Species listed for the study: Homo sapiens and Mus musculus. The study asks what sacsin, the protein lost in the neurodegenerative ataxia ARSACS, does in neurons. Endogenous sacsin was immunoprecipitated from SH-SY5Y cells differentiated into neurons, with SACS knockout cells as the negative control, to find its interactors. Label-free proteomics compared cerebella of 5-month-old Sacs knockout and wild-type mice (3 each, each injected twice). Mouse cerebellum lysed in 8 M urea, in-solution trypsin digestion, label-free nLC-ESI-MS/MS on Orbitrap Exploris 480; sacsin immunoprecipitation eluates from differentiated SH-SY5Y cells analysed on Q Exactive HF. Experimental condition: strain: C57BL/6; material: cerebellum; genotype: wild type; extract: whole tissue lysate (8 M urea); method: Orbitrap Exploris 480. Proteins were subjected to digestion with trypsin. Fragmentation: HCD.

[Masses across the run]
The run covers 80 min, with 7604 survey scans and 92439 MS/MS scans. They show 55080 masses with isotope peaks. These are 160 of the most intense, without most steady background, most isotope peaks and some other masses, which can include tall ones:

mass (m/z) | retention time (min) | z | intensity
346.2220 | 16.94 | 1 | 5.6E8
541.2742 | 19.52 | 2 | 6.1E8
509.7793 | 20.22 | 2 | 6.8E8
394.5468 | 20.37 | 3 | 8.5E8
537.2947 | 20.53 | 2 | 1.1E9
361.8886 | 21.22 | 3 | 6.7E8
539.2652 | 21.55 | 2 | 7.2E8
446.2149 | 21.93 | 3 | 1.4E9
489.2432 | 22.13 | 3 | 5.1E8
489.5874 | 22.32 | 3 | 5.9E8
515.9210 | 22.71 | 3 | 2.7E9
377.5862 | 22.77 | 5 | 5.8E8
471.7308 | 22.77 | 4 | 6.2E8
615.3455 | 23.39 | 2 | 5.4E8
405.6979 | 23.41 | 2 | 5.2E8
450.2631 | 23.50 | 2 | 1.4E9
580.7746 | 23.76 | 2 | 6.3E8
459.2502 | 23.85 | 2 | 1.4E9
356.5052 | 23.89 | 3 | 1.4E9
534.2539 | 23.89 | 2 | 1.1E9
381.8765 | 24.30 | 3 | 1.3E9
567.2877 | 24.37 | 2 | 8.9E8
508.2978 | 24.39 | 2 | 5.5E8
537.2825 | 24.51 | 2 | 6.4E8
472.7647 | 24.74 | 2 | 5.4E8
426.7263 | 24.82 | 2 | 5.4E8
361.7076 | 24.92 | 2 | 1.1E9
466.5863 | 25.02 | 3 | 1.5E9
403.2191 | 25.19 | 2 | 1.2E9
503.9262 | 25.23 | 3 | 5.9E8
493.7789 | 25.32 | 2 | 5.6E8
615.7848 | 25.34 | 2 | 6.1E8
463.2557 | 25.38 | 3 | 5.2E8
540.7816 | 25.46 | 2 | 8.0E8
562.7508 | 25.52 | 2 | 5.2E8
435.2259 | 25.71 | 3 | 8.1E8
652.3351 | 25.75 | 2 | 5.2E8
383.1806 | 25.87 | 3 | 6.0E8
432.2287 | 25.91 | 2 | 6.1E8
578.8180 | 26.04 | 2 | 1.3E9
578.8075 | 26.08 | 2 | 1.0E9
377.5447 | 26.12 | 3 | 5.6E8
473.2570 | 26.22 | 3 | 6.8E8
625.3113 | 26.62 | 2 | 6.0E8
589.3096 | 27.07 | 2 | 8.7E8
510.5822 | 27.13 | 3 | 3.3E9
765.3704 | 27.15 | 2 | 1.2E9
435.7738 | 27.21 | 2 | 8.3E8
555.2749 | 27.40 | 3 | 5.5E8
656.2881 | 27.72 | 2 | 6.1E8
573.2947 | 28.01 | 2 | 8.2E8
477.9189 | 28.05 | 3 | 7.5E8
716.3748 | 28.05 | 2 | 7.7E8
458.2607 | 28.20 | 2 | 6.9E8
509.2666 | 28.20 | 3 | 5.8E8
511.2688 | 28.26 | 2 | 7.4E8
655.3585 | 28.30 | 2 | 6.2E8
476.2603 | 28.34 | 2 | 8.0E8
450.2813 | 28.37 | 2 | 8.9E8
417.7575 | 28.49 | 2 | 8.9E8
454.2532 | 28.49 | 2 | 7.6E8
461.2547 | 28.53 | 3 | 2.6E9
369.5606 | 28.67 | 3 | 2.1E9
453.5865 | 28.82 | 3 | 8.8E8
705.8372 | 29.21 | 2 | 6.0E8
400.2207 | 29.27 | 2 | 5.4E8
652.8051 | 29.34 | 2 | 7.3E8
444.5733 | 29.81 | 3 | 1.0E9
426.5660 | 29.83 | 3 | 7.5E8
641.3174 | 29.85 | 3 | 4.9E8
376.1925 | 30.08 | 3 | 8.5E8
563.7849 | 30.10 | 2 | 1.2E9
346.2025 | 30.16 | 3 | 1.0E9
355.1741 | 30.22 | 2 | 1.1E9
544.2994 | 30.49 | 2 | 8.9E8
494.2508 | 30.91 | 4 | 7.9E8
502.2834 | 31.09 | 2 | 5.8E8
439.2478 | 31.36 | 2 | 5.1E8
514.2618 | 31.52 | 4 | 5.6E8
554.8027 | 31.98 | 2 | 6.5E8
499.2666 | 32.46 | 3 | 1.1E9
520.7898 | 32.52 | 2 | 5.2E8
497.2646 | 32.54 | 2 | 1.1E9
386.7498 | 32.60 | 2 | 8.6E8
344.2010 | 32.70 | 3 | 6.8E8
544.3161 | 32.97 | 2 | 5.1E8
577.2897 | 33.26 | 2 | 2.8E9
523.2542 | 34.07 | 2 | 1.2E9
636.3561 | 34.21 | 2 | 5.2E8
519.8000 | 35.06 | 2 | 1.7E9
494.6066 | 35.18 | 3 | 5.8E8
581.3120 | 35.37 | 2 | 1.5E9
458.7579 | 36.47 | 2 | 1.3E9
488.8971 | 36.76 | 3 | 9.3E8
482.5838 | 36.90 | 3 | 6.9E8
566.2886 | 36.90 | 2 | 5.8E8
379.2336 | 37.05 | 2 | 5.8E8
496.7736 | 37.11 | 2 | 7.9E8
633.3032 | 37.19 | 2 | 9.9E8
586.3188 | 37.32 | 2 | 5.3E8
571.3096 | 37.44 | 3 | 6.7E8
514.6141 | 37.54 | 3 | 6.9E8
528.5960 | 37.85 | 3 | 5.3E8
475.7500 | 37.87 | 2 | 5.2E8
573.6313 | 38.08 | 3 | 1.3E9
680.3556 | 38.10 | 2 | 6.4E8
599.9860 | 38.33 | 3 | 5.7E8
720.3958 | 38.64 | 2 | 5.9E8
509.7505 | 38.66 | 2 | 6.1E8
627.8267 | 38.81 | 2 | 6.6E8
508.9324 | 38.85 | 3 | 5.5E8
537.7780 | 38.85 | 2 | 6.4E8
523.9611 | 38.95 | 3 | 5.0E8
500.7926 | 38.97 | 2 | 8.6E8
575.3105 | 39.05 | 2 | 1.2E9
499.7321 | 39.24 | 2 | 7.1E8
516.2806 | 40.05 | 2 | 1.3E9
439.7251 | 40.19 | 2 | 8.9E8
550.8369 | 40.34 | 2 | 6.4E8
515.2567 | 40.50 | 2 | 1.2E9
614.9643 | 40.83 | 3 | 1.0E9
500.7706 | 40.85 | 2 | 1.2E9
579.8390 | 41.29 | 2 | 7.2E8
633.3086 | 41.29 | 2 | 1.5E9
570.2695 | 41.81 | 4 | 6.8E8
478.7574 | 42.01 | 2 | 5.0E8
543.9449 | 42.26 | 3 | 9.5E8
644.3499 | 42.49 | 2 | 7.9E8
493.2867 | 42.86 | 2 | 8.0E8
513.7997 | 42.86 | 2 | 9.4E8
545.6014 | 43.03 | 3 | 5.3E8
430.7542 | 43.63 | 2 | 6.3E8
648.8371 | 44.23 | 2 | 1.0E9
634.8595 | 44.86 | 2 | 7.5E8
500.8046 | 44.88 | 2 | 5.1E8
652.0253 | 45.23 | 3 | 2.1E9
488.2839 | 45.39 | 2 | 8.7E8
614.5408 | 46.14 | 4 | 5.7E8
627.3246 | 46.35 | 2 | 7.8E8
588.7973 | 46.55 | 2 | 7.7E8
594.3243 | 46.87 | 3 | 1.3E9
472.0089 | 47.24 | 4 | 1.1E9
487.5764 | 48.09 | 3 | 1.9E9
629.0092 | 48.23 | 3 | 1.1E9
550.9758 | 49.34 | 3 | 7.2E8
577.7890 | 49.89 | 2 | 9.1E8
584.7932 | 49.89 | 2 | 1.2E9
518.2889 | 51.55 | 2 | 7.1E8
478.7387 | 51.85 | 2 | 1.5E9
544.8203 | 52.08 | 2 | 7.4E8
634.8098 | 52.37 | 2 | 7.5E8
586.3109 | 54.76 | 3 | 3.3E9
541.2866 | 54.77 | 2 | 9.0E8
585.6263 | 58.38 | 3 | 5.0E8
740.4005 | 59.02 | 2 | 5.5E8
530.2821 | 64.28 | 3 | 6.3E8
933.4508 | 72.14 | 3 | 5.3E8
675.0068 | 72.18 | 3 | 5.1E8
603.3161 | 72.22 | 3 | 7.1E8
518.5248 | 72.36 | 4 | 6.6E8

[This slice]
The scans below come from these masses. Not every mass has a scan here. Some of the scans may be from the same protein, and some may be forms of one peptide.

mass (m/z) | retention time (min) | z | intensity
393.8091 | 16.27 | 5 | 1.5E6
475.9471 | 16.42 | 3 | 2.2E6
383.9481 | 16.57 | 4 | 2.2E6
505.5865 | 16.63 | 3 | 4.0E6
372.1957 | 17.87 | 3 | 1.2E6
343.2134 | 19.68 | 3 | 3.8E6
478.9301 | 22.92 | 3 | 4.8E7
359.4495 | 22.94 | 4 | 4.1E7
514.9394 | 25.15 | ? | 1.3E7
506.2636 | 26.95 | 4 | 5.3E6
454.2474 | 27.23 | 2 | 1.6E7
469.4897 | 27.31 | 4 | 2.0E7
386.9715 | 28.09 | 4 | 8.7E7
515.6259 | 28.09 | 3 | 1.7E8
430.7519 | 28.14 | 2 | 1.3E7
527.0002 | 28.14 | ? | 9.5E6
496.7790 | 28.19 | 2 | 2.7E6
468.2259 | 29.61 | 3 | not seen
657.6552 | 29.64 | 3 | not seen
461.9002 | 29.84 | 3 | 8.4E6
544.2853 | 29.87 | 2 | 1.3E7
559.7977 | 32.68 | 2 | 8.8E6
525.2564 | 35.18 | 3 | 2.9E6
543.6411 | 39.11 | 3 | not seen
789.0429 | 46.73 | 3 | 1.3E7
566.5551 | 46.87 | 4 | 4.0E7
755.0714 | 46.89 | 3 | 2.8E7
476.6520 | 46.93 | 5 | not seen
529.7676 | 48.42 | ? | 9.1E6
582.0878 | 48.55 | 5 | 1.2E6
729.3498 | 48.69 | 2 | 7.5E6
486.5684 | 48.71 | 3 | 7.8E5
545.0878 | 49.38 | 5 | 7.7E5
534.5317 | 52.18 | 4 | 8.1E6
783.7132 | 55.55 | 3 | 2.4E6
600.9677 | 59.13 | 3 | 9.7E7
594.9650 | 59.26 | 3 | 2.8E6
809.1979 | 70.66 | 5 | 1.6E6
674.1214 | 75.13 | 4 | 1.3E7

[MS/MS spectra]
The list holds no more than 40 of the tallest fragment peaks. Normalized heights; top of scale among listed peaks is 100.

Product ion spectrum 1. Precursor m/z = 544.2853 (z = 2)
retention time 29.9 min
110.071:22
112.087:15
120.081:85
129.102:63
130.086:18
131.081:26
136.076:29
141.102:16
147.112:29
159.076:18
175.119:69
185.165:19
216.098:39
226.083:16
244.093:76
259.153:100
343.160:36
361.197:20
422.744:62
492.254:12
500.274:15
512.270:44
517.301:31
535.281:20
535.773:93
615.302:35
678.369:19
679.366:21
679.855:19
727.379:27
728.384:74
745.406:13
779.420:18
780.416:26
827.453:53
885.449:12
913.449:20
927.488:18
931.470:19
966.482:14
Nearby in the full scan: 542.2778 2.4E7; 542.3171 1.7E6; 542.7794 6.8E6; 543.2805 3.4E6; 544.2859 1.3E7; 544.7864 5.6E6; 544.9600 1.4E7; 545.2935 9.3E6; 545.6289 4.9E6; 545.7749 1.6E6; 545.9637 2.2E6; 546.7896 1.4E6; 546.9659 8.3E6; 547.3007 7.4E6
What it could be: {"NEVLDRWR": "99%"}
Source protein: Spectrin alpha chain, non-erythrocytic 1 (Sptan1, P16546)
Identified fragments: 175.119 (y1); 361.197 (y2); 517.301 (y3); 745.406 (y5); 422.744 (y6(2+)); 244.093 (b2); 343.160 (b3); 727.379 (b6); 913.449 (b7); 500.274 (y3-17); 615.302 (y4-17); 728.384 (y5-17); 827.453 (y6-17); 226.083 (b2-18); 216.098 (a2); 535.281 (p-18(2+)); 535.773 (p-17(2+)); 112.087 (imm. R-17)

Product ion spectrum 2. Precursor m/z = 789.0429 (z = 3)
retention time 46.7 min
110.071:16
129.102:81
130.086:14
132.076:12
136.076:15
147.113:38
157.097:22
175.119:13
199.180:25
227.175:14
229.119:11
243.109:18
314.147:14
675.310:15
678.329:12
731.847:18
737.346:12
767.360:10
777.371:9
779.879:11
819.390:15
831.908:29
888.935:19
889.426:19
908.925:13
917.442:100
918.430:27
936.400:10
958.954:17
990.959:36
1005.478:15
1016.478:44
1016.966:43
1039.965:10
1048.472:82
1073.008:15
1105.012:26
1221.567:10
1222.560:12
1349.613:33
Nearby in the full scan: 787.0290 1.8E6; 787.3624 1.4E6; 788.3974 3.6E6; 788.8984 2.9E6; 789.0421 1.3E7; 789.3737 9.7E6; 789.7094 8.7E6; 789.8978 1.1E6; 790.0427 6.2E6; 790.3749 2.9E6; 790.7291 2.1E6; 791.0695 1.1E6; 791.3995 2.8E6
What it could be: {"GVIDM[Oxidation]GNSLIERGAC[Carbamidomethyl]AGSEDAVK": "90%"}
Source protein: Spectrin alpha chain, non-erythrocytic 1 (Sptan1, P16546)
Identified fragments: 147.113 (y1); 936.400 (y9); 1349.613 (y13); 675.310 (y13(2+)); 731.847 (y14(2+)); 831.908 (y16(2+)); 888.935 (y17(2+)); 917.442 (y18(2+)); 990.959 (y19(2+)); 1048.472 (y20(2+)); 1105.012 (y21(2+)); 157.097 (b2); 130.086 (y1-17); 779.879 (y15-17(2+)); 908.925 (y18-17(2+)); 958.954 (y19-64(2+)); 1016.478 (y20-64(2+)); 1039.965 (y20-17(2+)); 129.102 (a2); 199.180 (int LI-28); 227.175 (int LI); 229.119 (int ID)

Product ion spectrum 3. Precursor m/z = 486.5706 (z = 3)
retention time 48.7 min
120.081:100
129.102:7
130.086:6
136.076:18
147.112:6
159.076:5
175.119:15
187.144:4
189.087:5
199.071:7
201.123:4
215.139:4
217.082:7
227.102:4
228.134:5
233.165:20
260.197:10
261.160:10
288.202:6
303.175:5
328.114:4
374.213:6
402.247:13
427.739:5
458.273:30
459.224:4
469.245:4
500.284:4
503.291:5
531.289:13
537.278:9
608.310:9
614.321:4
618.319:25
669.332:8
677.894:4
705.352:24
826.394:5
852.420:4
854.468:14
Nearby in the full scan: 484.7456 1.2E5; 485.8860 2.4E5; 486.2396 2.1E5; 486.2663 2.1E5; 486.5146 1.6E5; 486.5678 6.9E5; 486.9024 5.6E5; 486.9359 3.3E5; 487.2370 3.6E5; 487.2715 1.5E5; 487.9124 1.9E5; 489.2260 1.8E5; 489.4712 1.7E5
What it could be: {"FLESEFSSENLR": "90%"}
Source protein: Regulator of G-protein signaling 6 (Rgs6, Q9Z2H2) (or a close relative)
Identified fragments: 175.119 (y1); 288.202 (y2); 402.247 (y3); 531.289 (y4); 618.319 (y5); 705.352 (y6); 852.420 (y7); 261.160 (b2); 459.224 (b4-18); 233.165 (a2); 189.087 (int ES-28); 199.071 (int ES-18); 217.082 (int ES); 228.134 (int NL); 120.081 (imm. F)

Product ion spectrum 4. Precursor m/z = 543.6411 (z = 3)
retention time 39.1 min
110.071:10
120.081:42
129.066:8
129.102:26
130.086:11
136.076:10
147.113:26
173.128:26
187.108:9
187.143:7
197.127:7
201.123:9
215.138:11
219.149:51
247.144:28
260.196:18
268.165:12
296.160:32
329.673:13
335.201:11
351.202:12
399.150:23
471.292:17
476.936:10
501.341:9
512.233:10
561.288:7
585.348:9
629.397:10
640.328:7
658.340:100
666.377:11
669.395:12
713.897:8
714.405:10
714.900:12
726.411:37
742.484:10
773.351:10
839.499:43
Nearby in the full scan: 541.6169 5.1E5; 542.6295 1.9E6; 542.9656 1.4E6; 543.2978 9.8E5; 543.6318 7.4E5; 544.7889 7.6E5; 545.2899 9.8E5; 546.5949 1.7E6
What it could be: {"SIPSLVDGFKPGQRK": "90%"}
Source protein: DNA topoisomerase 2-beta (Top2b, Q64511)
Identified fragments: 147.113 (y1); 585.348 (y5); 666.377 (y12(2+)); 714.900 (y13(2+)); 476.936 (y13(3+)); 201.123 (b2); 129.102 (y1-18); 130.086 (y1-17); 173.128 (a2); 120.081 (imm. F)

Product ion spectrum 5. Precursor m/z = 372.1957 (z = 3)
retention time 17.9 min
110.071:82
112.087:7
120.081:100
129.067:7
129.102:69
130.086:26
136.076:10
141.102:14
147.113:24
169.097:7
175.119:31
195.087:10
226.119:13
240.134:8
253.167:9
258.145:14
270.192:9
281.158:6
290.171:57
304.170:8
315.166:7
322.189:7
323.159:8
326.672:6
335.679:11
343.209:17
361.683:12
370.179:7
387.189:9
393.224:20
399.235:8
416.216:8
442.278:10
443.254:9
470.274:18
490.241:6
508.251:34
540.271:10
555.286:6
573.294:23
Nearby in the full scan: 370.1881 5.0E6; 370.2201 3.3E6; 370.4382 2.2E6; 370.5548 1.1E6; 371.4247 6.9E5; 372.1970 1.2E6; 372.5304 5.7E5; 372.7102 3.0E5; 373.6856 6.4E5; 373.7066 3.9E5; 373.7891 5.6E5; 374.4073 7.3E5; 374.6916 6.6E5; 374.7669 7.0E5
What it could be: {"LREAHDAFR": "99%"}
Source protein: Spectrin alpha chain, non-erythrocytic 1 (Sptan1, P16546)
Identified fragments: 175.119 (y1); 322.189 (y2); 393.224 (y3); 508.251 (y4); 323.159 (y5(2+)); 270.192 (b2); 399.235 (b3); 470.274 (b4); 304.170 (b5(2+)); 361.683 (b6(2+)); 490.241 (y4-18); 253.167 (b2-17); 442.278 (a4); 110.071 (imm. H); 112.087 (imm. R-17); 120.081 (imm. F)

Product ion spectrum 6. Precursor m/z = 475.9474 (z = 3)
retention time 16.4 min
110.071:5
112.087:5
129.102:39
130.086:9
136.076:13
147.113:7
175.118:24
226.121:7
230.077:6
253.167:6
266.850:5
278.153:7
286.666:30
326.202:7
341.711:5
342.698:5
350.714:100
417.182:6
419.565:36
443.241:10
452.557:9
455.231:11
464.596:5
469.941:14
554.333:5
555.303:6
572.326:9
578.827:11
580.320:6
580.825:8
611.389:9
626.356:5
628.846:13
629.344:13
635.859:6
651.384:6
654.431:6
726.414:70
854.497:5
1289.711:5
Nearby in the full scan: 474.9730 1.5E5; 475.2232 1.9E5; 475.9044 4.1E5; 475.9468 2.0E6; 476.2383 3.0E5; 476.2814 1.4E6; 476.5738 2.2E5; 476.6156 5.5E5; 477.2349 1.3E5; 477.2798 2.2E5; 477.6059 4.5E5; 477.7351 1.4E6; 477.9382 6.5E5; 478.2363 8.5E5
What it could be: {"IRLVEDKPGSRR": "90%"}
Source protein: Serine/arginine-rich splicing factor 4 (Srsf4, Q8VE97)
Identified fragments: 175.118 (y1); 572.326 (y5); 286.666 (y5(2+)); 350.714 (y6(2+)); 578.827 (y10(2+)); 611.389 (b5); 726.414 (b6); 854.497 (b7); 626.356 (b11(2+)); 555.303 (y5-17); 278.153 (y5-17(2+)); 341.711 (y6-18(2+)); 253.167 (b2-17); 469.941 (p-18(3+)); 112.087 (imm. R-17)

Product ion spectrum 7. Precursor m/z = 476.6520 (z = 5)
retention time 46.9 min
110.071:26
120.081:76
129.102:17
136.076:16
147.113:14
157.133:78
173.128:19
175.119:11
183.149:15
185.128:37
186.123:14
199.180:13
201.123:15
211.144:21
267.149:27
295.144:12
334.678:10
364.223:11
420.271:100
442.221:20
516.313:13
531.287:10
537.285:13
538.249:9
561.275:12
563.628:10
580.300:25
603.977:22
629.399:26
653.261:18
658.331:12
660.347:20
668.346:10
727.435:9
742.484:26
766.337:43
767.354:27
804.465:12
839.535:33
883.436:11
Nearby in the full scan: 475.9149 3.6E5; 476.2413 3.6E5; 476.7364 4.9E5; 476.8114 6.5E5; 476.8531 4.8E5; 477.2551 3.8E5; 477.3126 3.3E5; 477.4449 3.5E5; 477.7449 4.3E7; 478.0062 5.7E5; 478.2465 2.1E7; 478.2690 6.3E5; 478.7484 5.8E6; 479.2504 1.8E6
What it could be: {"SLQQLAEERSQLLGSAHEVQR": "90%"}
Source protein: Spectrin alpha chain, non-erythrocytic 1 (Sptan1, P16546)
Identified fragments: 175.119 (y1); 531.287 (y4); 668.346 (y5); 334.678 (y5(2+)); 883.436 (y8); 442.221 (y8(2+)); 537.285 (y14(3+)); 580.300 (y15(3+)); 603.977 (y16(3+)); 201.123 (b2); 173.128 (a2); 110.071 (imm. H)

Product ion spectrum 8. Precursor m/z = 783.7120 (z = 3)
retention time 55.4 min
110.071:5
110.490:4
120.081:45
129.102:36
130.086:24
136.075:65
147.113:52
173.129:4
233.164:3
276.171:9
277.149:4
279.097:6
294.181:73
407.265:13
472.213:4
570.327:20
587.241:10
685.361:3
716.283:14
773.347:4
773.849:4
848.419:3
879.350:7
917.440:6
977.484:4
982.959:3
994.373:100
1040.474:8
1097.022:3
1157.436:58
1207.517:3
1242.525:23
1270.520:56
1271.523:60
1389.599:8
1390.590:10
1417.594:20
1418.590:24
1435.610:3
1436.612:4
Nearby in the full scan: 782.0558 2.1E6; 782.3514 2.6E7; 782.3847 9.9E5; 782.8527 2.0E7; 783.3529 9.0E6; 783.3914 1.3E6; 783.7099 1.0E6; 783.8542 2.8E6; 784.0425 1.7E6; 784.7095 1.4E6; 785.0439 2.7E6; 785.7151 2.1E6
Compared with scan 2, the neutral mass is about 15.99 Da lighter. The peaks in common include that scan's y1 and y18(2+). Shifted by that mass, divided by the ion's charge: that scan's y19(2+) to 982.959, y20(2+) to 1040.474, y21(2+) to 1097.022.
What it could be: {"GVIDMGNSLIERGAC[Carbamidomethyl]AGSEDAVK": "60%"}
Source protein: Spectrin alpha chain, non-erythrocytic 1 (Sptan1, P16546), if the peptide is right
Identified fragments: 147.113 (y1); 917.440 (y18(2+)); 982.959 (y19(2+)); 1040.474 (y20(2+)); 1097.022 (y21(2+)); 130.086 (y1-17); 129.102 (a2)

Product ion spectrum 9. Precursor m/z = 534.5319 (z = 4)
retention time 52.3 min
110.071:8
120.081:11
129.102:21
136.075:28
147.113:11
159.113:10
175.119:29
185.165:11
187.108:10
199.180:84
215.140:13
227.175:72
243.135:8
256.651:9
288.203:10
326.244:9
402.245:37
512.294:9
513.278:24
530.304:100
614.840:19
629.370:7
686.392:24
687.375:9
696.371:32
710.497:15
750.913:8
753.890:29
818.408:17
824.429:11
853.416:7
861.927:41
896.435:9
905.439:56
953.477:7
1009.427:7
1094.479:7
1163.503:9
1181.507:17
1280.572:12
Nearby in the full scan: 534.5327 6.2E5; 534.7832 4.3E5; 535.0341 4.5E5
What it could be: {"LLVSSEDYGRDLTGVQNLR": "99%"}
Source protein: Spectrin alpha chain, non-erythrocytic 1 (Sptan1, P16546)
Identified fragments: 175.119 (y1); 288.203 (y2); 402.245 (y3); 530.304 (y4); 629.370 (y5); 686.392 (y6); 614.840 (y11(2+)); 696.371 (y12(2+)); 818.408 (y14(2+)); 861.927 (y15(2+)); 905.439 (y16(2+)); 227.175 (b2); 326.244 (b3); 512.294 (y4-18); 513.278 (y4-17); 853.416 (y15-17(2+)); 896.435 (y16-18(2+)); 199.180 (a2); 159.113 (int VS-28); 187.108 (int VS); 215.140 (int LT); 136.075 (imm. Y)

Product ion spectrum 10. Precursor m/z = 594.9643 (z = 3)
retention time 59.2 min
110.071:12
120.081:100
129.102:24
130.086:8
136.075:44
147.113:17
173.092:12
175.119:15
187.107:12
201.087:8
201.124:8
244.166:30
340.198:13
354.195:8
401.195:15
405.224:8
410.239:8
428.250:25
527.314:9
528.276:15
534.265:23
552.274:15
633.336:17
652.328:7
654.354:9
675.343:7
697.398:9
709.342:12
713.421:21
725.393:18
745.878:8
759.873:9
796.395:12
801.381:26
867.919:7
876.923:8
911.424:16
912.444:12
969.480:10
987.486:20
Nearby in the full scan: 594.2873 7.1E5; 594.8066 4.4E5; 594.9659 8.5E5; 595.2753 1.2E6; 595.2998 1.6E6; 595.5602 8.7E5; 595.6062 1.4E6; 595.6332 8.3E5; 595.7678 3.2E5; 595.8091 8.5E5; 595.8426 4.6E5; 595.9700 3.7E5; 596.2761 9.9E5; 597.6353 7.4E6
What it could be: {"GRELPTAFDYVEFT[Dehydrated]R": "85%"}
Source protein: Spectrin alpha chain, non-erythrocytic 1 (Sptan1, P16546)
Identified fragments: 175.119 (y1); 405.224 (y3); 534.265 (y4); 633.336 (y5); 796.395 (y6); 911.424 (y7); 654.354 (b6); 725.393 (b7); 987.486 (b9); 354.195 (b7-18(2+)); 969.480 (b9-18); 697.398 (a7); 173.092 (int TA); 120.081 (imm. F); 136.075 (imm. Y)

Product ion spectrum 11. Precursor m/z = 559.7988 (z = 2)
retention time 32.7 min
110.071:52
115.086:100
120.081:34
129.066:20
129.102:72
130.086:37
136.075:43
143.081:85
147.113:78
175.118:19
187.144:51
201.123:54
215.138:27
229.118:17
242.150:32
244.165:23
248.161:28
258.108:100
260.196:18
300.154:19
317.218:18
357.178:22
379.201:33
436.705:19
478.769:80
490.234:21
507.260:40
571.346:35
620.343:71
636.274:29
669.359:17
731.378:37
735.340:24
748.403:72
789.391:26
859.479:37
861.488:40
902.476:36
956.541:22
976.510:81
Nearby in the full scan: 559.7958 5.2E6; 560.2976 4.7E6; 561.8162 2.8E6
What it could be: {"AADLQIQMTK": "99%"}
Source protein: Branched-chain-amino-acid aminotransferase, mitochondrial (Bcat2, O35855)
Identified fragments: 147.113 (y1); 248.161 (y2); 379.201 (y3); 507.260 (y4); 620.343 (y5); 748.403 (y6); 861.488 (y7); 976.510 (y8); 143.081 (b2); 258.108 (b3); 129.102 (y1-18); 130.086 (y1-17); 490.234 (y4-17); 731.378 (y6-17); 115.086 (a2); 201.123 (int DL-28); 229.118 (int DL); 242.150 (int LQ); 300.154 (int ADL); 357.178 (int DLQ)

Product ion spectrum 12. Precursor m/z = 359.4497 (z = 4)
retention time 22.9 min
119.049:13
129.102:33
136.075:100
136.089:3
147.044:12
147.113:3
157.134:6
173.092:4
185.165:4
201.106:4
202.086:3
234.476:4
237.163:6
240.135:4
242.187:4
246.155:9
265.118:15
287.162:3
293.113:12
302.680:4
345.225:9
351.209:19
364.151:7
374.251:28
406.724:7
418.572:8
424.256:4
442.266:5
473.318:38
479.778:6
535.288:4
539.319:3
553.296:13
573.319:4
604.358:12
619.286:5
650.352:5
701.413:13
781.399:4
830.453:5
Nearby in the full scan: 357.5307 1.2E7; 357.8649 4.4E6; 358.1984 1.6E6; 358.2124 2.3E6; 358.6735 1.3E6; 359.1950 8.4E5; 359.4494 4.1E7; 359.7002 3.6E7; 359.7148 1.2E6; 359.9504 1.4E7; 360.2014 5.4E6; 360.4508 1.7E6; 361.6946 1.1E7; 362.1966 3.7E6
What it could be: {"YEALKEPMVARK": "99%"}
Source protein: Spectrin alpha chain, non-erythrocytic 1 (Sptan1, P16546)
Identified fragments: 147.113 (y1); 374.251 (y3); 473.318 (y4); 237.163 (y4(2+)); 604.358 (y5); 302.680 (y5(2+)); 701.413 (y6); 351.209 (y6(2+)); 234.476 (y6(3+)); 830.453 (y7); 479.778 (y8(2+)); 293.113 (b2); 364.151 (b3); 129.102 (y1-18); 406.724 (y7-18(2+)); 265.118 (a2); 242.187 (int LK); 442.266 (int EALK); 136.075 (imm. Y)

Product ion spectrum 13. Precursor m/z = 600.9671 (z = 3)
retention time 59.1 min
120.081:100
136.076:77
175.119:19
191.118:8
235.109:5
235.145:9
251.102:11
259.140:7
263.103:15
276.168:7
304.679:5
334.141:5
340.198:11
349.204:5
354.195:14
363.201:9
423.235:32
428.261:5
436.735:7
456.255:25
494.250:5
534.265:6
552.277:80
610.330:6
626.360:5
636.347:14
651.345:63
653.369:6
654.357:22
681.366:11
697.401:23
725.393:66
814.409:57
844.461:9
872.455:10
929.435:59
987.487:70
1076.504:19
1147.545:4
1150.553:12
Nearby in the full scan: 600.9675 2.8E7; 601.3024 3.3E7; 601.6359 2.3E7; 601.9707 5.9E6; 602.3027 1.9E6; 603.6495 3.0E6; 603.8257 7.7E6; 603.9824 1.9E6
Compared with scan 10, the neutral mass is about 18.01 Da heavier. The peaks in common include scan 10's b6, b7, b9 and y1. Shifted by that mass: that scan's y3 to 423.235, y4 to 552.277, y5 to 651.345, y6 to 814.409, y7 to 929.435.
What it could be: {"GRELPTAFDYVEFTR": "99%"}
Source protein: Spectrin alpha chain, non-erythrocytic 1 (Sptan1, P16546)
Identified fragments: 175.119 (y1); 276.168 (y2); 423.235 (y3); 552.277 (y4); 651.345 (y5); 814.409 (y6); 929.435 (y7); 1076.504 (y8); 1147.545 (y9); 456.255 (b4); 654.357 (b6); 725.393 (b7); 363.201 (b7(2+)); 872.455 (b8); 436.735 (b8(2+)); 987.487 (b9); 494.250 (b9(2+)); 1150.553 (b10); 259.140 (y2-17); 534.265 (y4-18); 636.347 (b6-18); 354.195 (b7-18(2+)); 428.261 (a4); 626.360 (a6); 697.401 (a7); 235.109 (int FD-28); 263.103 (int FD); 334.141 (int AFD); 120.081 (imm. F); 136.076 (imm. Y)

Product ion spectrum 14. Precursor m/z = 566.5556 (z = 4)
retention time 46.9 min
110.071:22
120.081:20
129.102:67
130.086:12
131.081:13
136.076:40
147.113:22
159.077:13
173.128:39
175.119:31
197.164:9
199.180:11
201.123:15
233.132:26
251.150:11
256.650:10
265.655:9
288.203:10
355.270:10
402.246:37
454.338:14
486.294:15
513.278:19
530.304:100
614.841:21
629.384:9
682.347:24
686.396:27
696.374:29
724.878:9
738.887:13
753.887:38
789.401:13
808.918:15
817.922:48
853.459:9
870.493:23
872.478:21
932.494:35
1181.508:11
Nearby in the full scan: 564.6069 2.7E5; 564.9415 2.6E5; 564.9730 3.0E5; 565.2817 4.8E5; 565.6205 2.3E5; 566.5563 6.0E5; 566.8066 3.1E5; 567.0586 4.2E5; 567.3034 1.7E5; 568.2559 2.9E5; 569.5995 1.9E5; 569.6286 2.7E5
Compared with scan 9, the neutral mass is about 128.09 Da heavier. The peaks in common include scan 9's y1, y2, y3, y4, y6, y11(2+) and y12(2+). Shifted by that mass: scan 9's b2 to 355.270 (b3 here), b3 to 454.338 (b4 here).
What it could be: {"KLLVSSEDYGRDLTGVQNLR": "99%"}
Source protein: Spectrin alpha chain, non-erythrocytic 1 (Sptan1, P16546)
Identified fragments: 175.119 (y1); 288.203 (y2); 402.246 (y3); 530.304 (y4); 265.655 (y4(2+)); 686.396 (y6); 614.841 (y11(2+)); 696.374 (y12(2+)); 753.887 (y13(2+)); 355.270 (b3); 454.338 (b4); 872.478 (b8); 682.347 (b12(2+)); 738.887 (b13(2+)); 817.922 (b15(2+)); 513.278 (y4-17); 808.918 (b15-18(2+)); 131.081 (int TG-28); 159.077 (int TG); 136.076 (imm. Y)

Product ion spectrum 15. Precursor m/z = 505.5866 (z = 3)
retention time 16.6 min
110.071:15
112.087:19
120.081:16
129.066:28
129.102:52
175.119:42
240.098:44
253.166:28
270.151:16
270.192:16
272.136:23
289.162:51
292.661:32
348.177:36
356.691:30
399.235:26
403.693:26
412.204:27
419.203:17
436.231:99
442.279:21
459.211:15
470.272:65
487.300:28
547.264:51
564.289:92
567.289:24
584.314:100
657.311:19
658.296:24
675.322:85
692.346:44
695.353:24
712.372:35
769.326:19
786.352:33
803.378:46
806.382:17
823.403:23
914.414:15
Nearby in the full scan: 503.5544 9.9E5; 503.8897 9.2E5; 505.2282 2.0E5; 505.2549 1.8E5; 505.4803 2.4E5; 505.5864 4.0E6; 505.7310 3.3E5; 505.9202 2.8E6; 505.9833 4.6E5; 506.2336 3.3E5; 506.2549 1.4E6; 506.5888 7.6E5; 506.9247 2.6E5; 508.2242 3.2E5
What it could be: {"LREANQQ[Ammonia-loss]QQFNR": "65%", "LREANQQQ[Ammonia-loss]QFNR": "5%"}
Source protein: Spectrin alpha chain, non-erythrocytic 1 (Sptan1, P16546), if the peptide is right
Identified fragments, taking the likeliest candidate: 175.119 (y1); 289.162 (y2); 436.231 (y3); 564.289 (y4); 692.346 (y5); 803.378 (y6); 270.192 (b2); 399.235 (b3); 470.272 (b4); 584.314 (b5); 292.661 (b5(2+)); 712.372 (b6); 356.691 (b6(2+)); 823.403 (b7); 412.204 (b7(2+)); 272.136 (y2-17); 419.203 (y3-17); 547.264 (y4-17); 675.322 (y5-17); 786.352 (y6-17); 914.414 (y7-17); 253.166 (b2-17); 567.289 (b5-17); 695.353 (b6-17); 348.177 (b6-17(2+)); 806.382 (b7-17); 403.693 (b7-17(2+)); 442.279 (a4); 240.098 (int QQ[Ammonia-loss]); 112.087 (imm. R-17); 120.081 (imm. F)

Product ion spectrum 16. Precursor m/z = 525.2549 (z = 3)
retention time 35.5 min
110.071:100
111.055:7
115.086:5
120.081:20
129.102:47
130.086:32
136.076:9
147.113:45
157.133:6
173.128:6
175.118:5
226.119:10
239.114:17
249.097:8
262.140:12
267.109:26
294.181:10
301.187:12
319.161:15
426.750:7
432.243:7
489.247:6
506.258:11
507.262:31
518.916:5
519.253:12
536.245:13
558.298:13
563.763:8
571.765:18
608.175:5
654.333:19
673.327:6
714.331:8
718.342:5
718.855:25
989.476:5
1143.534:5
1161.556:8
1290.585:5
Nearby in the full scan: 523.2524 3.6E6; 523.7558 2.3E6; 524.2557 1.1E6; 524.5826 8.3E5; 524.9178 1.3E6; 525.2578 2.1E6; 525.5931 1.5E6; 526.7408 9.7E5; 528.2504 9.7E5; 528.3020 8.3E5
What it could be: no confident match

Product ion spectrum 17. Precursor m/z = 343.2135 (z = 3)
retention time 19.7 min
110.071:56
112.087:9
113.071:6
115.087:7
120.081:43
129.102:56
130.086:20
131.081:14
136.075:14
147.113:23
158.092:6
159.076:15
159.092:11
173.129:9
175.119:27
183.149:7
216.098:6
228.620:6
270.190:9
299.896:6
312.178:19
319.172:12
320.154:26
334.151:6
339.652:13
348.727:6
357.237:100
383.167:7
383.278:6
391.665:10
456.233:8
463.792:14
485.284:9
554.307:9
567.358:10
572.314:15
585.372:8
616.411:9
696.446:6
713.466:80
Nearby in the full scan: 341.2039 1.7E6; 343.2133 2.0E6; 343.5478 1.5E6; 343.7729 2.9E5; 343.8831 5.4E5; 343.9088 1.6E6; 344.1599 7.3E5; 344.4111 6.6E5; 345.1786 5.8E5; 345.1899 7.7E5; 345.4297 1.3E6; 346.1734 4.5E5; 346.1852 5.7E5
What it could be: {"TGGVPIRTVK": "99%"}
Source protein: Regulator of G-protein signaling 6 (Rgs6, Q9Z2H2)
Identified fragments: 147.113 (y1); 616.411 (y5); 713.466 (y6); 357.237 (y6(2+)); 463.792 (y9(2+)); 159.076 (b2); 216.098 (b3); 129.102 (y1-18); 130.086 (y1-17); 696.446 (y6-17); 348.727 (y6-17(2+)); 131.081 (a2); 270.190 (int IR); 567.358 (int PIRTV); 112.087 (imm. R-17)

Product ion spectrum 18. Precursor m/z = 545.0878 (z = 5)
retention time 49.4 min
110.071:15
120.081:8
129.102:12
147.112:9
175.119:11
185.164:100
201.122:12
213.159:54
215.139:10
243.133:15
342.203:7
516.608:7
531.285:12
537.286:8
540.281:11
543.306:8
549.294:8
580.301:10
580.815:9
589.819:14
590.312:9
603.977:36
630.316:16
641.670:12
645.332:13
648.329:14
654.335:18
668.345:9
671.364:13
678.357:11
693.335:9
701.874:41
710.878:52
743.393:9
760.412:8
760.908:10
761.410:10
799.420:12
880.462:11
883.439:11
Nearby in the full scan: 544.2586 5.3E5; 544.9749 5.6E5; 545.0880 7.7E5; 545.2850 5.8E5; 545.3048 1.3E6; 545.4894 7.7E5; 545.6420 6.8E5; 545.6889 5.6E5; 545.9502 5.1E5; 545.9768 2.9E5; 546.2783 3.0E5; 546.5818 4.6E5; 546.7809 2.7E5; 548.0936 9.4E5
Compared with scan 7, this peptide measures about 342.18 Da heavier. The peaks in common include scan 7's y1, y4, y5, y8, y14(3+), y15(3+) and y16(3+). Shifted by that mass: scan 7's b2 to 543.306 (b4 here).
What it could be: {"WRSLQQLAEERSQLLGSAHEVQR": "90%"}
Source protein: Spectrin alpha chain, non-erythrocytic 1 (Sptan1, P16546)
Identified fragments: 175.119 (y1); 531.285 (y4); 668.345 (y5); 883.439 (y8); 537.286 (y14(3+)); 580.301 (y15(3+)); 603.977 (y16(3+)); 641.670 (y17(3+)); 543.306 (b4); 671.364 (b5); 799.420 (b6); 654.335 (b5-17); 110.071 (imm. H)

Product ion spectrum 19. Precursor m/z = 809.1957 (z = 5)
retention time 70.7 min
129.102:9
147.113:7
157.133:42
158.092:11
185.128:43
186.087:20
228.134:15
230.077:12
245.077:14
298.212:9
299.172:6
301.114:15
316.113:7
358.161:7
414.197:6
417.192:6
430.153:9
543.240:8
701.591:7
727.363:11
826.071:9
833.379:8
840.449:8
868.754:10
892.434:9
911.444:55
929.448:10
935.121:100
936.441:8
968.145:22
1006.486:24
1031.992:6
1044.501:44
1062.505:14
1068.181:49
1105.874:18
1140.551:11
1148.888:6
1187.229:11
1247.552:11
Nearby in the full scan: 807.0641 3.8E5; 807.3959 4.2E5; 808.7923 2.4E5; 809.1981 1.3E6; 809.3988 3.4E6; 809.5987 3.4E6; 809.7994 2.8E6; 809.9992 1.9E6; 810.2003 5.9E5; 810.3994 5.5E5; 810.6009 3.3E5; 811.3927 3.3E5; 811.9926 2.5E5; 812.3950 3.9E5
What it could be: {"ALINADELANDVAGAEALLDRHQEHKGEIDAHEDSFK": "90%"}
Source protein: Spectrin alpha chain, non-erythrocytic 1 (Sptan1, P16546)
Identified fragments: 147.113 (y1); 833.379 (y7); 417.192 (y7(2+)); 1247.552 (y11); 1031.992 (y17(2+)); 868.754 (y22(3+)); 892.434 (y23(3+)); 911.444 (y24(3+)); 935.121 (y25(3+)); 968.145 (y26(3+)); 1006.486 (y27(3+)); 1044.501 (y28(3+)); 1068.181 (y29(3+)); 1105.874 (y30(3+)); 1148.888 (y31(3+)); 1187.229 (y32(3+)); 185.128 (b2); 298.212 (b3); 727.363 (b7); 840.449 (b8); 1140.551 (b11); 129.102 (y1-18); 157.133 (a2); 158.092 (int NA-28); 186.087 (int NA); 228.134 (int IN); 230.077 (int ND); 245.077 (int DE); 299.172 (int INA); 301.114 (int NAD); 316.113 (int ADE); 358.161 (int DEL); 414.197 (int INAD)

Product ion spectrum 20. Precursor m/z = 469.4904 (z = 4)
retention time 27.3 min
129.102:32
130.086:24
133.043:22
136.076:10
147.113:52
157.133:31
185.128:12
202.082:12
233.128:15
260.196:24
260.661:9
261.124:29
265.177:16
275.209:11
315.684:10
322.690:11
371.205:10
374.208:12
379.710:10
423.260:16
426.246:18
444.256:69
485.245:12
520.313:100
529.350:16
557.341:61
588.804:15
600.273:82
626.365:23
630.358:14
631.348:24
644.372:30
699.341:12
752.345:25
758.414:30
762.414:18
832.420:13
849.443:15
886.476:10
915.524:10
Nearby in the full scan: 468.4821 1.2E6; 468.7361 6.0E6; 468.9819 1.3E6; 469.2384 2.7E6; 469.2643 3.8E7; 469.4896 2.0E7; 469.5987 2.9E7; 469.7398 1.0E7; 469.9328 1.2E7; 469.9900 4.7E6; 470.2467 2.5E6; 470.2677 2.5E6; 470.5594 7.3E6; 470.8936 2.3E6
What it could be: {"DRVNDVC[Carbamidomethyl]TNGQDLIKK": "90%"}
Source protein: Spectrin alpha chain, non-erythrocytic 1 (Sptan1, P16546)
Identified fragments: 147.113 (y1); 275.209 (y2); 915.524 (y8); 588.804 (y10(2+)); 371.205 (b3); 485.245 (b4); 600.273 (b5); 699.341 (b6); 129.102 (y1-18); 130.086 (y1-17); 133.043 (imm. C(cam))
Likely interfering peptide: SRVTLSNQPYIK, 3+, precursor 469.26. Ions: 260.196 (y2); 423.260 (y3); 444.256 (b4); 520.313 (y4); 557.341 (b5); 644.372 (b6); 758.414 (b7); 762.414 (y6); 849.443 (y7); 886.476 (b8)

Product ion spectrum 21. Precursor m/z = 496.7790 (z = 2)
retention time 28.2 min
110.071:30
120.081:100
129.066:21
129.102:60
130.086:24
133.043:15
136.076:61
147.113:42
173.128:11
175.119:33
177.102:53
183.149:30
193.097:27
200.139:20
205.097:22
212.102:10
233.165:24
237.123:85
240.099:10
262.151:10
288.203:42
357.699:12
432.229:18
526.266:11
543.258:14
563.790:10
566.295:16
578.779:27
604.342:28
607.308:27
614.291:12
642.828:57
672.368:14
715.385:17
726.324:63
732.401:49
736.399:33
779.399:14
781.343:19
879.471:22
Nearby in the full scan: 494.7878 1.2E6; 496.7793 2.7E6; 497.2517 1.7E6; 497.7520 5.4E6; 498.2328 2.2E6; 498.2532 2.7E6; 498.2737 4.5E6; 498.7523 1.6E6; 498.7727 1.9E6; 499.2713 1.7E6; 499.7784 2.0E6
What it could be: {"IFQTLNRT": "80%"}
Source protein: Ubiquitin-associated domain-containing protein 1 (Ubac1, Q8VDI7), if the peptide is right
Identified fragments: 604.342 (y5); 732.401 (y6); 879.471 (y7); 715.385 (y6-17); 357.699 (y6-18(2+)); 233.165 (a2); 120.081 (imm. F)

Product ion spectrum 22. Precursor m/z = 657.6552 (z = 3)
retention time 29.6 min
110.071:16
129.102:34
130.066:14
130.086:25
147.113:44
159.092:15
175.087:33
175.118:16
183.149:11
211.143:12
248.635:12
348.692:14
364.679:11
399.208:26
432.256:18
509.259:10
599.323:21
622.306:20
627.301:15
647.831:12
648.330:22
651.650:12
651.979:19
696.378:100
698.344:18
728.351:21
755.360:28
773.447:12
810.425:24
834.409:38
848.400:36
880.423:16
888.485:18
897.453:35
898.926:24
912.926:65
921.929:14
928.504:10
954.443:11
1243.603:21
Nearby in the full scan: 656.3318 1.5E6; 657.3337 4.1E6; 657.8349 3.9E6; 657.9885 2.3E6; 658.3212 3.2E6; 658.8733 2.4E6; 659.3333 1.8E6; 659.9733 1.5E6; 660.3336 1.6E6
What it could be: {"RNQPMTPEAVRDNWEK": "99%"}
Source protein: Peroxisomal multifunctional enzyme type 2 (Hsd17b4, P51660)
Identified fragments: 147.113 (y1); 509.259 (y8(2+)); 1243.603 (y10); 622.306 (y10(2+)); 399.208 (b3); 248.635 (b4(2+)); 627.301 (b5); 728.351 (b6); 364.679 (b6(2+)); 954.443 (b8); 698.344 (b12(2+)); 755.360 (b13(2+)); 848.400 (b14(2+)); 912.926 (b15(2+)); 129.102 (y1-18); 130.086 (y1-17); 130.066 (y2-17(2+)); 898.926 (y15-18(2+)); 651.650 (p-18(3+)); 651.979 (p-17(3+)); 159.092 (imm. W)

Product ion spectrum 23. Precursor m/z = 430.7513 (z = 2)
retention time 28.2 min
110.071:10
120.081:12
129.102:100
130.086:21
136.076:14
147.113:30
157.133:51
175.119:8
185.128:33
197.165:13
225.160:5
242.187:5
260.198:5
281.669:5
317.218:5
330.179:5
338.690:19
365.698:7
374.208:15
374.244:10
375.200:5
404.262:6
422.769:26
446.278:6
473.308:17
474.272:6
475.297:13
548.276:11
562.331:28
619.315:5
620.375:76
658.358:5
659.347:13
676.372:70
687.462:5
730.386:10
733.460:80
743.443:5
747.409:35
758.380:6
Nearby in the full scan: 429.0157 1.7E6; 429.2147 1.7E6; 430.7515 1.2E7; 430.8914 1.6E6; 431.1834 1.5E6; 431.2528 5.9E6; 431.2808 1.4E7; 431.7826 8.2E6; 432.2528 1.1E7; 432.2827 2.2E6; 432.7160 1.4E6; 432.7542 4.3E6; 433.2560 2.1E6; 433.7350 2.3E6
What it could be: {"LANSATRK": "99%"}
Source protein: Spectrin alpha chain, non-erythrocytic 1 (Sptan1, P16546)
Identified fragments: 147.113 (y1); 404.262 (y3); 475.297 (y4); 562.331 (y5); 281.669 (y5(2+)); 676.372 (y6); 338.690 (y6(2+)); 747.409 (y7); 374.208 (y7(2+)); 185.128 (b2); 129.102 (y1-18); 130.086 (y1-17); 658.358 (y6-18); 659.347 (y6-17); 330.179 (y6-17(2+)); 730.386 (y7-17); 365.698 (y7-17(2+)); 157.133 (a2)

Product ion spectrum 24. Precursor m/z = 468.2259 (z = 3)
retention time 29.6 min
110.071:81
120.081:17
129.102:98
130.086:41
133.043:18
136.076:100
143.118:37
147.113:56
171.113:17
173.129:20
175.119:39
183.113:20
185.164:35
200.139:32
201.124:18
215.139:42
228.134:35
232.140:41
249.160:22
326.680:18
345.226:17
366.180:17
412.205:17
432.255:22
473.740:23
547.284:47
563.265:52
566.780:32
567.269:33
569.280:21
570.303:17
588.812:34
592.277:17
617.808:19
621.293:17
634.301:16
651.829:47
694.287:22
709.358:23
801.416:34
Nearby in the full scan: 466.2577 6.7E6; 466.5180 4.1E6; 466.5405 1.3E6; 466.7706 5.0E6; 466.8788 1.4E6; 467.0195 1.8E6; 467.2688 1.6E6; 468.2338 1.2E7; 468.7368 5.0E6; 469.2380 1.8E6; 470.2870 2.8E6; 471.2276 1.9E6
What it could be: no confident match

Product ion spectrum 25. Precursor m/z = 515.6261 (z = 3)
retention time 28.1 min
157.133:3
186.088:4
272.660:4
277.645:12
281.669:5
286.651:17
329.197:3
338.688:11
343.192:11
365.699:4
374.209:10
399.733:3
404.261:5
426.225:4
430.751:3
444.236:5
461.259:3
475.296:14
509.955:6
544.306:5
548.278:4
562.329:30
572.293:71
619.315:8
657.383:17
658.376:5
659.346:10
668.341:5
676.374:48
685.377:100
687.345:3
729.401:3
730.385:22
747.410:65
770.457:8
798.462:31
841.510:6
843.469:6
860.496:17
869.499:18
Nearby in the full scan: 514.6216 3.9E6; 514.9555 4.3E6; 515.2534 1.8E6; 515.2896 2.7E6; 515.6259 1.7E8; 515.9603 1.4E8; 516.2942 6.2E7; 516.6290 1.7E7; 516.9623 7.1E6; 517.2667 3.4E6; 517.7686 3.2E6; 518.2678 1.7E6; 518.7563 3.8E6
Compared with scan 23, the neutral mass is about 684.37 Da heavier. The peaks in common include that scan's y3, y4, y5, y5(2+), y6, y6(2+), y7 and y7(2+). Moved by the same mass: that scan's b2 to 869.499 (b7 here).
What it could be: {"RWTQLLANSATRK": "99%"}
Source protein: Spectrin alpha chain, non-erythrocytic 1 (Sptan1, P16546)
Identified fragments: 404.261 (y3); 475.296 (y4); 562.329 (y5); 281.669 (y5(2+)); 676.374 (y6); 338.688 (y6(2+)); 747.410 (y7); 374.209 (y7(2+)); 860.496 (y8); 430.751 (y8(2+)); 444.236 (b3); 572.293 (b4); 286.651 (b4(2+)); 685.377 (b5); 798.462 (b6); 399.733 (b6(2+)); 869.499 (b7); 659.346 (y6-17); 729.401 (y7-18); 730.385 (y7-17); 365.699 (y7-17(2+)); 843.469 (y8-17); 426.225 (b3-18); 277.645 (b4-18(2+)); 657.383 (a5); 509.955 (p-17(3+)); 186.088 (int AN)

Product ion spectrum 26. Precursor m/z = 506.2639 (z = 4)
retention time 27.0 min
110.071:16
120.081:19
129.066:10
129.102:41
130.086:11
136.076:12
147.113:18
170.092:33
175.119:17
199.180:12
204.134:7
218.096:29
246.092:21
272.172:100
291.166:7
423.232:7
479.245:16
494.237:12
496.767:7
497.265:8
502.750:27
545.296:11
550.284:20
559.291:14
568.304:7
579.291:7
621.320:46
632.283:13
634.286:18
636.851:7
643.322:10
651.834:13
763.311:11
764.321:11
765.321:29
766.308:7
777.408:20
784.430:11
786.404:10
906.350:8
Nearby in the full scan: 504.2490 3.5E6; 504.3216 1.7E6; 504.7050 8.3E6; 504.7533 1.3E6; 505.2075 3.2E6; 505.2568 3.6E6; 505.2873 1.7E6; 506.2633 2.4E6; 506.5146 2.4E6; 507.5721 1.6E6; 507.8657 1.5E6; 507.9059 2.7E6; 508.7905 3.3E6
What it could be: {"GRNKGEFTNLQGVAASTSGK": "99%"}
Source protein: Tripartite motif-containing protein 2 (Trim2, Q9ESN6)
Identified fragments: 147.113 (y1); 204.134 (y2); 291.166 (y3); 479.245 (y5); 550.284 (y6); 621.320 (y7); 777.408 (y9); 502.750 (b9(2+)); 559.291 (b10(2+)); 651.834 (b12(2+)); 129.102 (y1-18); 130.086 (y1-17); 494.237 (b9-17(2+)); 643.322 (b12-17(2+)); 120.081 (imm. F)

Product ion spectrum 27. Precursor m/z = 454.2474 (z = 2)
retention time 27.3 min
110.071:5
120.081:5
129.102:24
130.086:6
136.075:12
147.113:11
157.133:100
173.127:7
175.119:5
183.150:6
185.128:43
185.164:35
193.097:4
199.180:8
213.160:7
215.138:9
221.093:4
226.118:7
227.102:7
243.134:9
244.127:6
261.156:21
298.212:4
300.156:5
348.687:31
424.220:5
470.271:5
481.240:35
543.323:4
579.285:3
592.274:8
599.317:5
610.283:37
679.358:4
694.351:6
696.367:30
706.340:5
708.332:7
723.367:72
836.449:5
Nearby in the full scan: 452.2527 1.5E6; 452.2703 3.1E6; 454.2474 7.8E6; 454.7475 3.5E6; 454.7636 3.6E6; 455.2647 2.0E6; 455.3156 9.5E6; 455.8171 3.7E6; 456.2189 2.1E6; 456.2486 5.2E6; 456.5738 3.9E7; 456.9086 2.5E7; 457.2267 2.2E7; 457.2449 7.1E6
What it could be: {"ALLEGYNK": "99%"}
Source protein: Dynactin subunit 3 (Dctn3, Q9Z0Y1)
Identified fragments: 147.113 (y1); 261.156 (y2); 424.220 (y3); 481.240 (y4); 610.283 (y5); 723.367 (y6); 836.449 (y7); 185.128 (b2); 298.212 (b3); 129.102 (y1-18); 130.086 (y1-17); 244.127 (y2-17); 592.274 (y5-18); 706.340 (y6-17); 157.133 (a2); 193.097 (int GY-28); 215.138 (int LE-28); 221.093 (int GY); 243.134 (int LE); 300.156 (int LEG); 136.075 (imm. Y)

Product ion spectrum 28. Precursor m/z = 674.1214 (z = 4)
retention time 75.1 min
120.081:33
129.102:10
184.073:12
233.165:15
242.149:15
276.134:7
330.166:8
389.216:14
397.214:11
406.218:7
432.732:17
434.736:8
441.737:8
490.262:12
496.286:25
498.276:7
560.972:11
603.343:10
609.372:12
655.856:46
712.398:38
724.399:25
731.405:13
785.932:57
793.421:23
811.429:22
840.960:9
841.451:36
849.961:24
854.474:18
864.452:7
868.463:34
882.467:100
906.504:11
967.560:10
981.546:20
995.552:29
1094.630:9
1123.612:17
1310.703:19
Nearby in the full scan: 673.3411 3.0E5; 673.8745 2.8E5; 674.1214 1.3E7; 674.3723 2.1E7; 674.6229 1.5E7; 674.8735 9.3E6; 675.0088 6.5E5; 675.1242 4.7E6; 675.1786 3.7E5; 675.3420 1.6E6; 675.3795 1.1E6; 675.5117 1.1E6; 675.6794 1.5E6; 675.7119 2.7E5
What it could be: {"RLPEIDSALQFISEIIHQLTNQK": "99%"}
Source protein: Tripartite motif-containing protein 2 (Trim2, Q9ESN6)
Identified fragments: 389.216 (y3); 490.262 (y4); 603.343 (y5); 731.405 (y6); 868.463 (y7); 434.736 (y7(2+)); 981.546 (y8); 1094.630 (y9); 1310.703 (y11); 655.856 (y11(2+)); 712.398 (y12(2+)); 785.932 (y13(2+)); 849.961 (y14(2+)); 906.504 (y15(2+)); 496.286 (b4); 609.372 (b5); 724.399 (b6); 811.429 (b7); 406.218 (b7(2+)); 882.467 (b8); 441.737 (b8(2+)); 995.552 (b9); 498.276 (b9(2+)); 1123.612 (b10); 129.102 (y1-18); 840.960 (y14-18(2+)); 841.451 (y14-17(2+)); 793.421 (b7-18); 397.214 (b7-18(2+)); 864.452 (b8-18); 432.732 (b8-18(2+)); 854.474 (a8); 967.560 (a9); 242.149 (int LQ); 276.134 (int QF); 330.166 (int ISE); 120.081 (imm. F)

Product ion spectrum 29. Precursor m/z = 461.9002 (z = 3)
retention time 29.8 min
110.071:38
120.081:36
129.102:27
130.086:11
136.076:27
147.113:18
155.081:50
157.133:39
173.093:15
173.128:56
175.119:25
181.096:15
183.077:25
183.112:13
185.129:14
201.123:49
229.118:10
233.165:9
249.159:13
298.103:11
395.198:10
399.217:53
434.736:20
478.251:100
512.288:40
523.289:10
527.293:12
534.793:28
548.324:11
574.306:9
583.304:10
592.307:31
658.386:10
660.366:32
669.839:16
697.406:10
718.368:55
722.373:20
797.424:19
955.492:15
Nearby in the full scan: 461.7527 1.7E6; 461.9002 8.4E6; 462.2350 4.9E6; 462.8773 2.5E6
What it could be: {"EADISAHEDRLK": "99%"}
Source protein: Spectrin alpha chain, non-erythrocytic 1 (Sptan1, P16546)
Identified fragments: 147.113 (y1); 660.366 (y5); 797.424 (y6); 399.217 (y6(2+)); 434.736 (y7(2+)); 955.492 (y8); 478.251 (y8(2+)); 534.793 (y9(2+)); 592.307 (y10(2+)); 129.102 (y1-18); 130.086 (y1-17); 583.304 (y10-18(2+)); 183.077 (b2-18); 298.103 (b3-18); 173.093 (a2); 173.128 (int IS-28); 183.112 (int IS-18); 201.123 (int IS); 229.118 (int DI); 110.071 (imm. H)

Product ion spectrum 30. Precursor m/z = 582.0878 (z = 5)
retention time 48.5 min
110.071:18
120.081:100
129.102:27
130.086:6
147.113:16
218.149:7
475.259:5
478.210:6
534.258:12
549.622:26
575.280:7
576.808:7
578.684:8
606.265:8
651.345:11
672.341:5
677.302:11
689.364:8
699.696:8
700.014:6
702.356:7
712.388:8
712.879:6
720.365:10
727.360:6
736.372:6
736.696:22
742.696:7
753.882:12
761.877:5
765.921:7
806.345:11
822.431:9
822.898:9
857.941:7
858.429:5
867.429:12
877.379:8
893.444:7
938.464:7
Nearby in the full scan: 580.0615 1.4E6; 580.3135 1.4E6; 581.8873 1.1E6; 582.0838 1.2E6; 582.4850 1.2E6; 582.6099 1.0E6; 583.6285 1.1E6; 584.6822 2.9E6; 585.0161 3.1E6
What it could be: {"KFEEFQ[Ammonia-loss]TDLAAHEERVNEVSQFAAK": "35%"}
Source protein: Spectrin alpha chain, non-erythrocytic 1 (Sptan1, P16546), if the peptide is right
Identified fragments: 147.113 (y1); 218.149 (y2); 651.345 (y6); 689.364 (y12(2+)); 753.882 (y13(2+)); 857.941 (y15(2+)); 893.444 (y16(2+)); 742.696 (y20(3+)); 534.258 (b4); 129.102 (y1-18); 130.086 (y1-17); 578.684 (p-17(5+)); 110.071 (imm. H); 120.081 (imm. F)

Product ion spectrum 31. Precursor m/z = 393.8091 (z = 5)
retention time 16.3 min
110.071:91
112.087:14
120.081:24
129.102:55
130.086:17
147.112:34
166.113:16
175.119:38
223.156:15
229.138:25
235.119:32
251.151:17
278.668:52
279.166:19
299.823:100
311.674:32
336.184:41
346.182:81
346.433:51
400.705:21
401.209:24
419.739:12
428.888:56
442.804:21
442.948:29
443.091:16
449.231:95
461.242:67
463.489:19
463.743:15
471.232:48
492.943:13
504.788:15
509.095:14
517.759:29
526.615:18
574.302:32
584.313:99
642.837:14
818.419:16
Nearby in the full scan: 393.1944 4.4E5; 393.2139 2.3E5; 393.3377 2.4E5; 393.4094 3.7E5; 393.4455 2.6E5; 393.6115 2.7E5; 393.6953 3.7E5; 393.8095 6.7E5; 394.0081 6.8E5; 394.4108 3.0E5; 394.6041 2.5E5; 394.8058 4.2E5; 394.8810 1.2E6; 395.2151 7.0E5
What it could be: {"LARQDPHLHPENPERR": "99%"}
Source protein: Large ribosomal subunit protein bL28m (Mrpl28, Q9D1B9)
Identified fragments: 175.119 (y1); 166.113 (y2(2+)); 279.166 (y4(2+)); 336.184 (y5(2+)); 400.705 (y6(2+)); 449.231 (y7(2+)); 299.823 (y7(3+)); 517.759 (y8(2+)); 574.302 (y9(2+)); 642.837 (y10(2+)); 428.888 (y10(3+)); 461.242 (y11(3+)); 584.313 (b5); 818.419 (b7); 401.209 (b7-17(2+)); 223.156 (int HL-28); 235.119 (int PH); 251.151 (int HL); 471.232 (int ARQD); 110.071 (imm. H); 112.087 (imm. R-17)

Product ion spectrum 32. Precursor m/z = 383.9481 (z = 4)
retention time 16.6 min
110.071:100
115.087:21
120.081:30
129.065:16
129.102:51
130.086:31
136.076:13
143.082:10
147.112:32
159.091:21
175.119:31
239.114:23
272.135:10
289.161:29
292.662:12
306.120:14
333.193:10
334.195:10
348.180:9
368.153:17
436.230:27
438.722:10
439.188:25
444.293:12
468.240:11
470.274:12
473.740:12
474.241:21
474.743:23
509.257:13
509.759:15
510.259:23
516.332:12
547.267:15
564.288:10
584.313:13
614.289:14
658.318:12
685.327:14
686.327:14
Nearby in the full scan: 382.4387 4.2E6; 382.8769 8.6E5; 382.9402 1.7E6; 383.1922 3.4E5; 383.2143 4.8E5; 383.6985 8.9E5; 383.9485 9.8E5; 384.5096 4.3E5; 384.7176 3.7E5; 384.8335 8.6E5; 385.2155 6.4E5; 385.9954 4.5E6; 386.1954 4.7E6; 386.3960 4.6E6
What it could be: {"LREANQQQQFNR via the M+1 peak": "99%"}
Source protein: Spectrin alpha chain, non-erythrocytic 1 (Sptan1, P16546)
Identified fragments: 175.119 (y1); 289.161 (y2); 436.230 (y3); 564.288 (y4); 470.274 (b4); 584.313 (b5); 292.662 (b5(2+)); 272.135 (y2-17); 547.267 (y4-17); 348.180 (b6-17(2+)); 120.081 (imm. F)

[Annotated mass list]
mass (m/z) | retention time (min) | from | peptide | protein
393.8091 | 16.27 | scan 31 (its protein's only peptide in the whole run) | LARQDPHLHPENPERR | Mrpl28 (rests on one peptide)
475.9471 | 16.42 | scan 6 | IRLVEDKPGSRR | Srsf4
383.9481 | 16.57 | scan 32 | LREANQQQQFNR via the M+1 peak | Sptan1
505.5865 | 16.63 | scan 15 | LREANQQ[Ammonia-loss]QQFNR (uncertain) | Sptan1, if the peptide is right
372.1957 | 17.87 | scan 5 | LREAHDAFR | Sptan1
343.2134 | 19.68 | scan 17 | TGGVPIRTVK | Rgs6
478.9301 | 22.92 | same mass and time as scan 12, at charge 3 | YEALKEPMVARK | Sptan1
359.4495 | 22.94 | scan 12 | YEALKEPMVARK | Sptan1
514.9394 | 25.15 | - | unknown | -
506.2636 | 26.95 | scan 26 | GRNKGEFTNLQGVAASTSGK | Trim2
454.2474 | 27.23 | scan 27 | ALLEGYNK | Dctn3
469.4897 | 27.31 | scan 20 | DRVNDVC[Carbamidomethyl]TNGQDLIKK | Sptan1
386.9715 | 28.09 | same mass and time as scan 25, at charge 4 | RWTQLLANSATRK | Sptan1
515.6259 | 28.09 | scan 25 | RWTQLLANSATRK | Sptan1
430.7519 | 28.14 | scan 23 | LANSATRK | Sptan1
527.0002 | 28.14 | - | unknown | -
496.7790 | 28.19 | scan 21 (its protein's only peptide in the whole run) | IFQTLNRT (uncertain) | Ubac1, if the peptide is right (rests on one peptide)
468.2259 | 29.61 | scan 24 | unknown | -
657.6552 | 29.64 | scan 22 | RNQPMTPEAVRDNWEK | Hsd17b4
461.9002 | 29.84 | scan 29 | EADISAHEDRLK | Sptan1
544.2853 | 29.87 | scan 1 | NEVLDRWR | Sptan1
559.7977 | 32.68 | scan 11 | AADLQIQMTK | Bcat2
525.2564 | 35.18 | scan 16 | unknown | -
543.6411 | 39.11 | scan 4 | SIPSLVDGFKPGQRK | Top2b
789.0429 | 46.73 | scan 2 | GVIDM[Oxidation]GNSLIERGAC[Carbamidomethyl]AGSEDAVK | Sptan1
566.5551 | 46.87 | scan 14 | KLLVSSEDYGRDLTGVQNLR | Sptan1
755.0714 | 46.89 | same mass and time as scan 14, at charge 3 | KLLVSSEDYGRDLTGVQNLR | Sptan1
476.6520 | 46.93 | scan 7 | SLQQLAEERSQLLGSAHEVQR | Sptan1
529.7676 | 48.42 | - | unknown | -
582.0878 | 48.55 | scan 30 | KFEEFQ[Ammonia-loss]TDLAAHEERVNEVSQFAAK (only a guess) | Sptan1, if the peptide is right
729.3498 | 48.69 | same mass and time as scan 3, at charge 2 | FLESEFSSENLR | Rgs6 (or a close relative)
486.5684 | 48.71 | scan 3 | FLESEFSSENLR | Rgs6 (or a close relative)
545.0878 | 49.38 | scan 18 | WRSLQQLAEERSQLLGSAHEVQR | Sptan1
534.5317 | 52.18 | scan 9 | LLVSSEDYGRDLTGVQNLR | Sptan1
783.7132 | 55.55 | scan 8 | GVIDMGNSLIERGAC[Carbamidomethyl]AGSEDAVK (uncertain) | Sptan1, if the peptide is right
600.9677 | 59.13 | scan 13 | GRELPTAFDYVEFTR | Sptan1
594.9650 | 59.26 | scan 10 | GRELPTAFDYVEFT[Dehydrated]R | Sptan1
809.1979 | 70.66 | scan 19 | ALINADELANDVAGAEALLDRHQEHKGEIDAHEDSFK | Sptan1
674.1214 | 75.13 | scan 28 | RLPEIDSALQFISEIIHQLTNQK | Trim2

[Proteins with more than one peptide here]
- Scans 1, 2, 5, 7, 9, 10, 12, 13, 14, 18, 19, 20, 23, 25, 29 and 32: 15 peptides of Spectrin alpha chain, non-erythrocytic 1 (Sptan1, P16546). These scans cover residues 382-418, 674-685, 766-777, 1215-1237, 1527-1534, 1608-1630, 1704-1715, 1784-1803, 1924-1939, 2064-2076, 2129-2137 and 2453-2467 of its 2472 residues. Scans 8, 15 and 30 may belong here too.
- Scans 3 and 17: 2 peptides of Regulator of G-protein signaling 6 (Rgs6, Q9Z2H2). These scans cover residues 41-50 and 353-364 of its 472 residues. 1 of the peptides could also come from a close relative.
- Scans 26 and 28: 2 peptides of Tripartite motif-containing protein 2 (Trim2, Q9ESN6). These scans cover residues 175-197 and 480-499 of its 744 residues.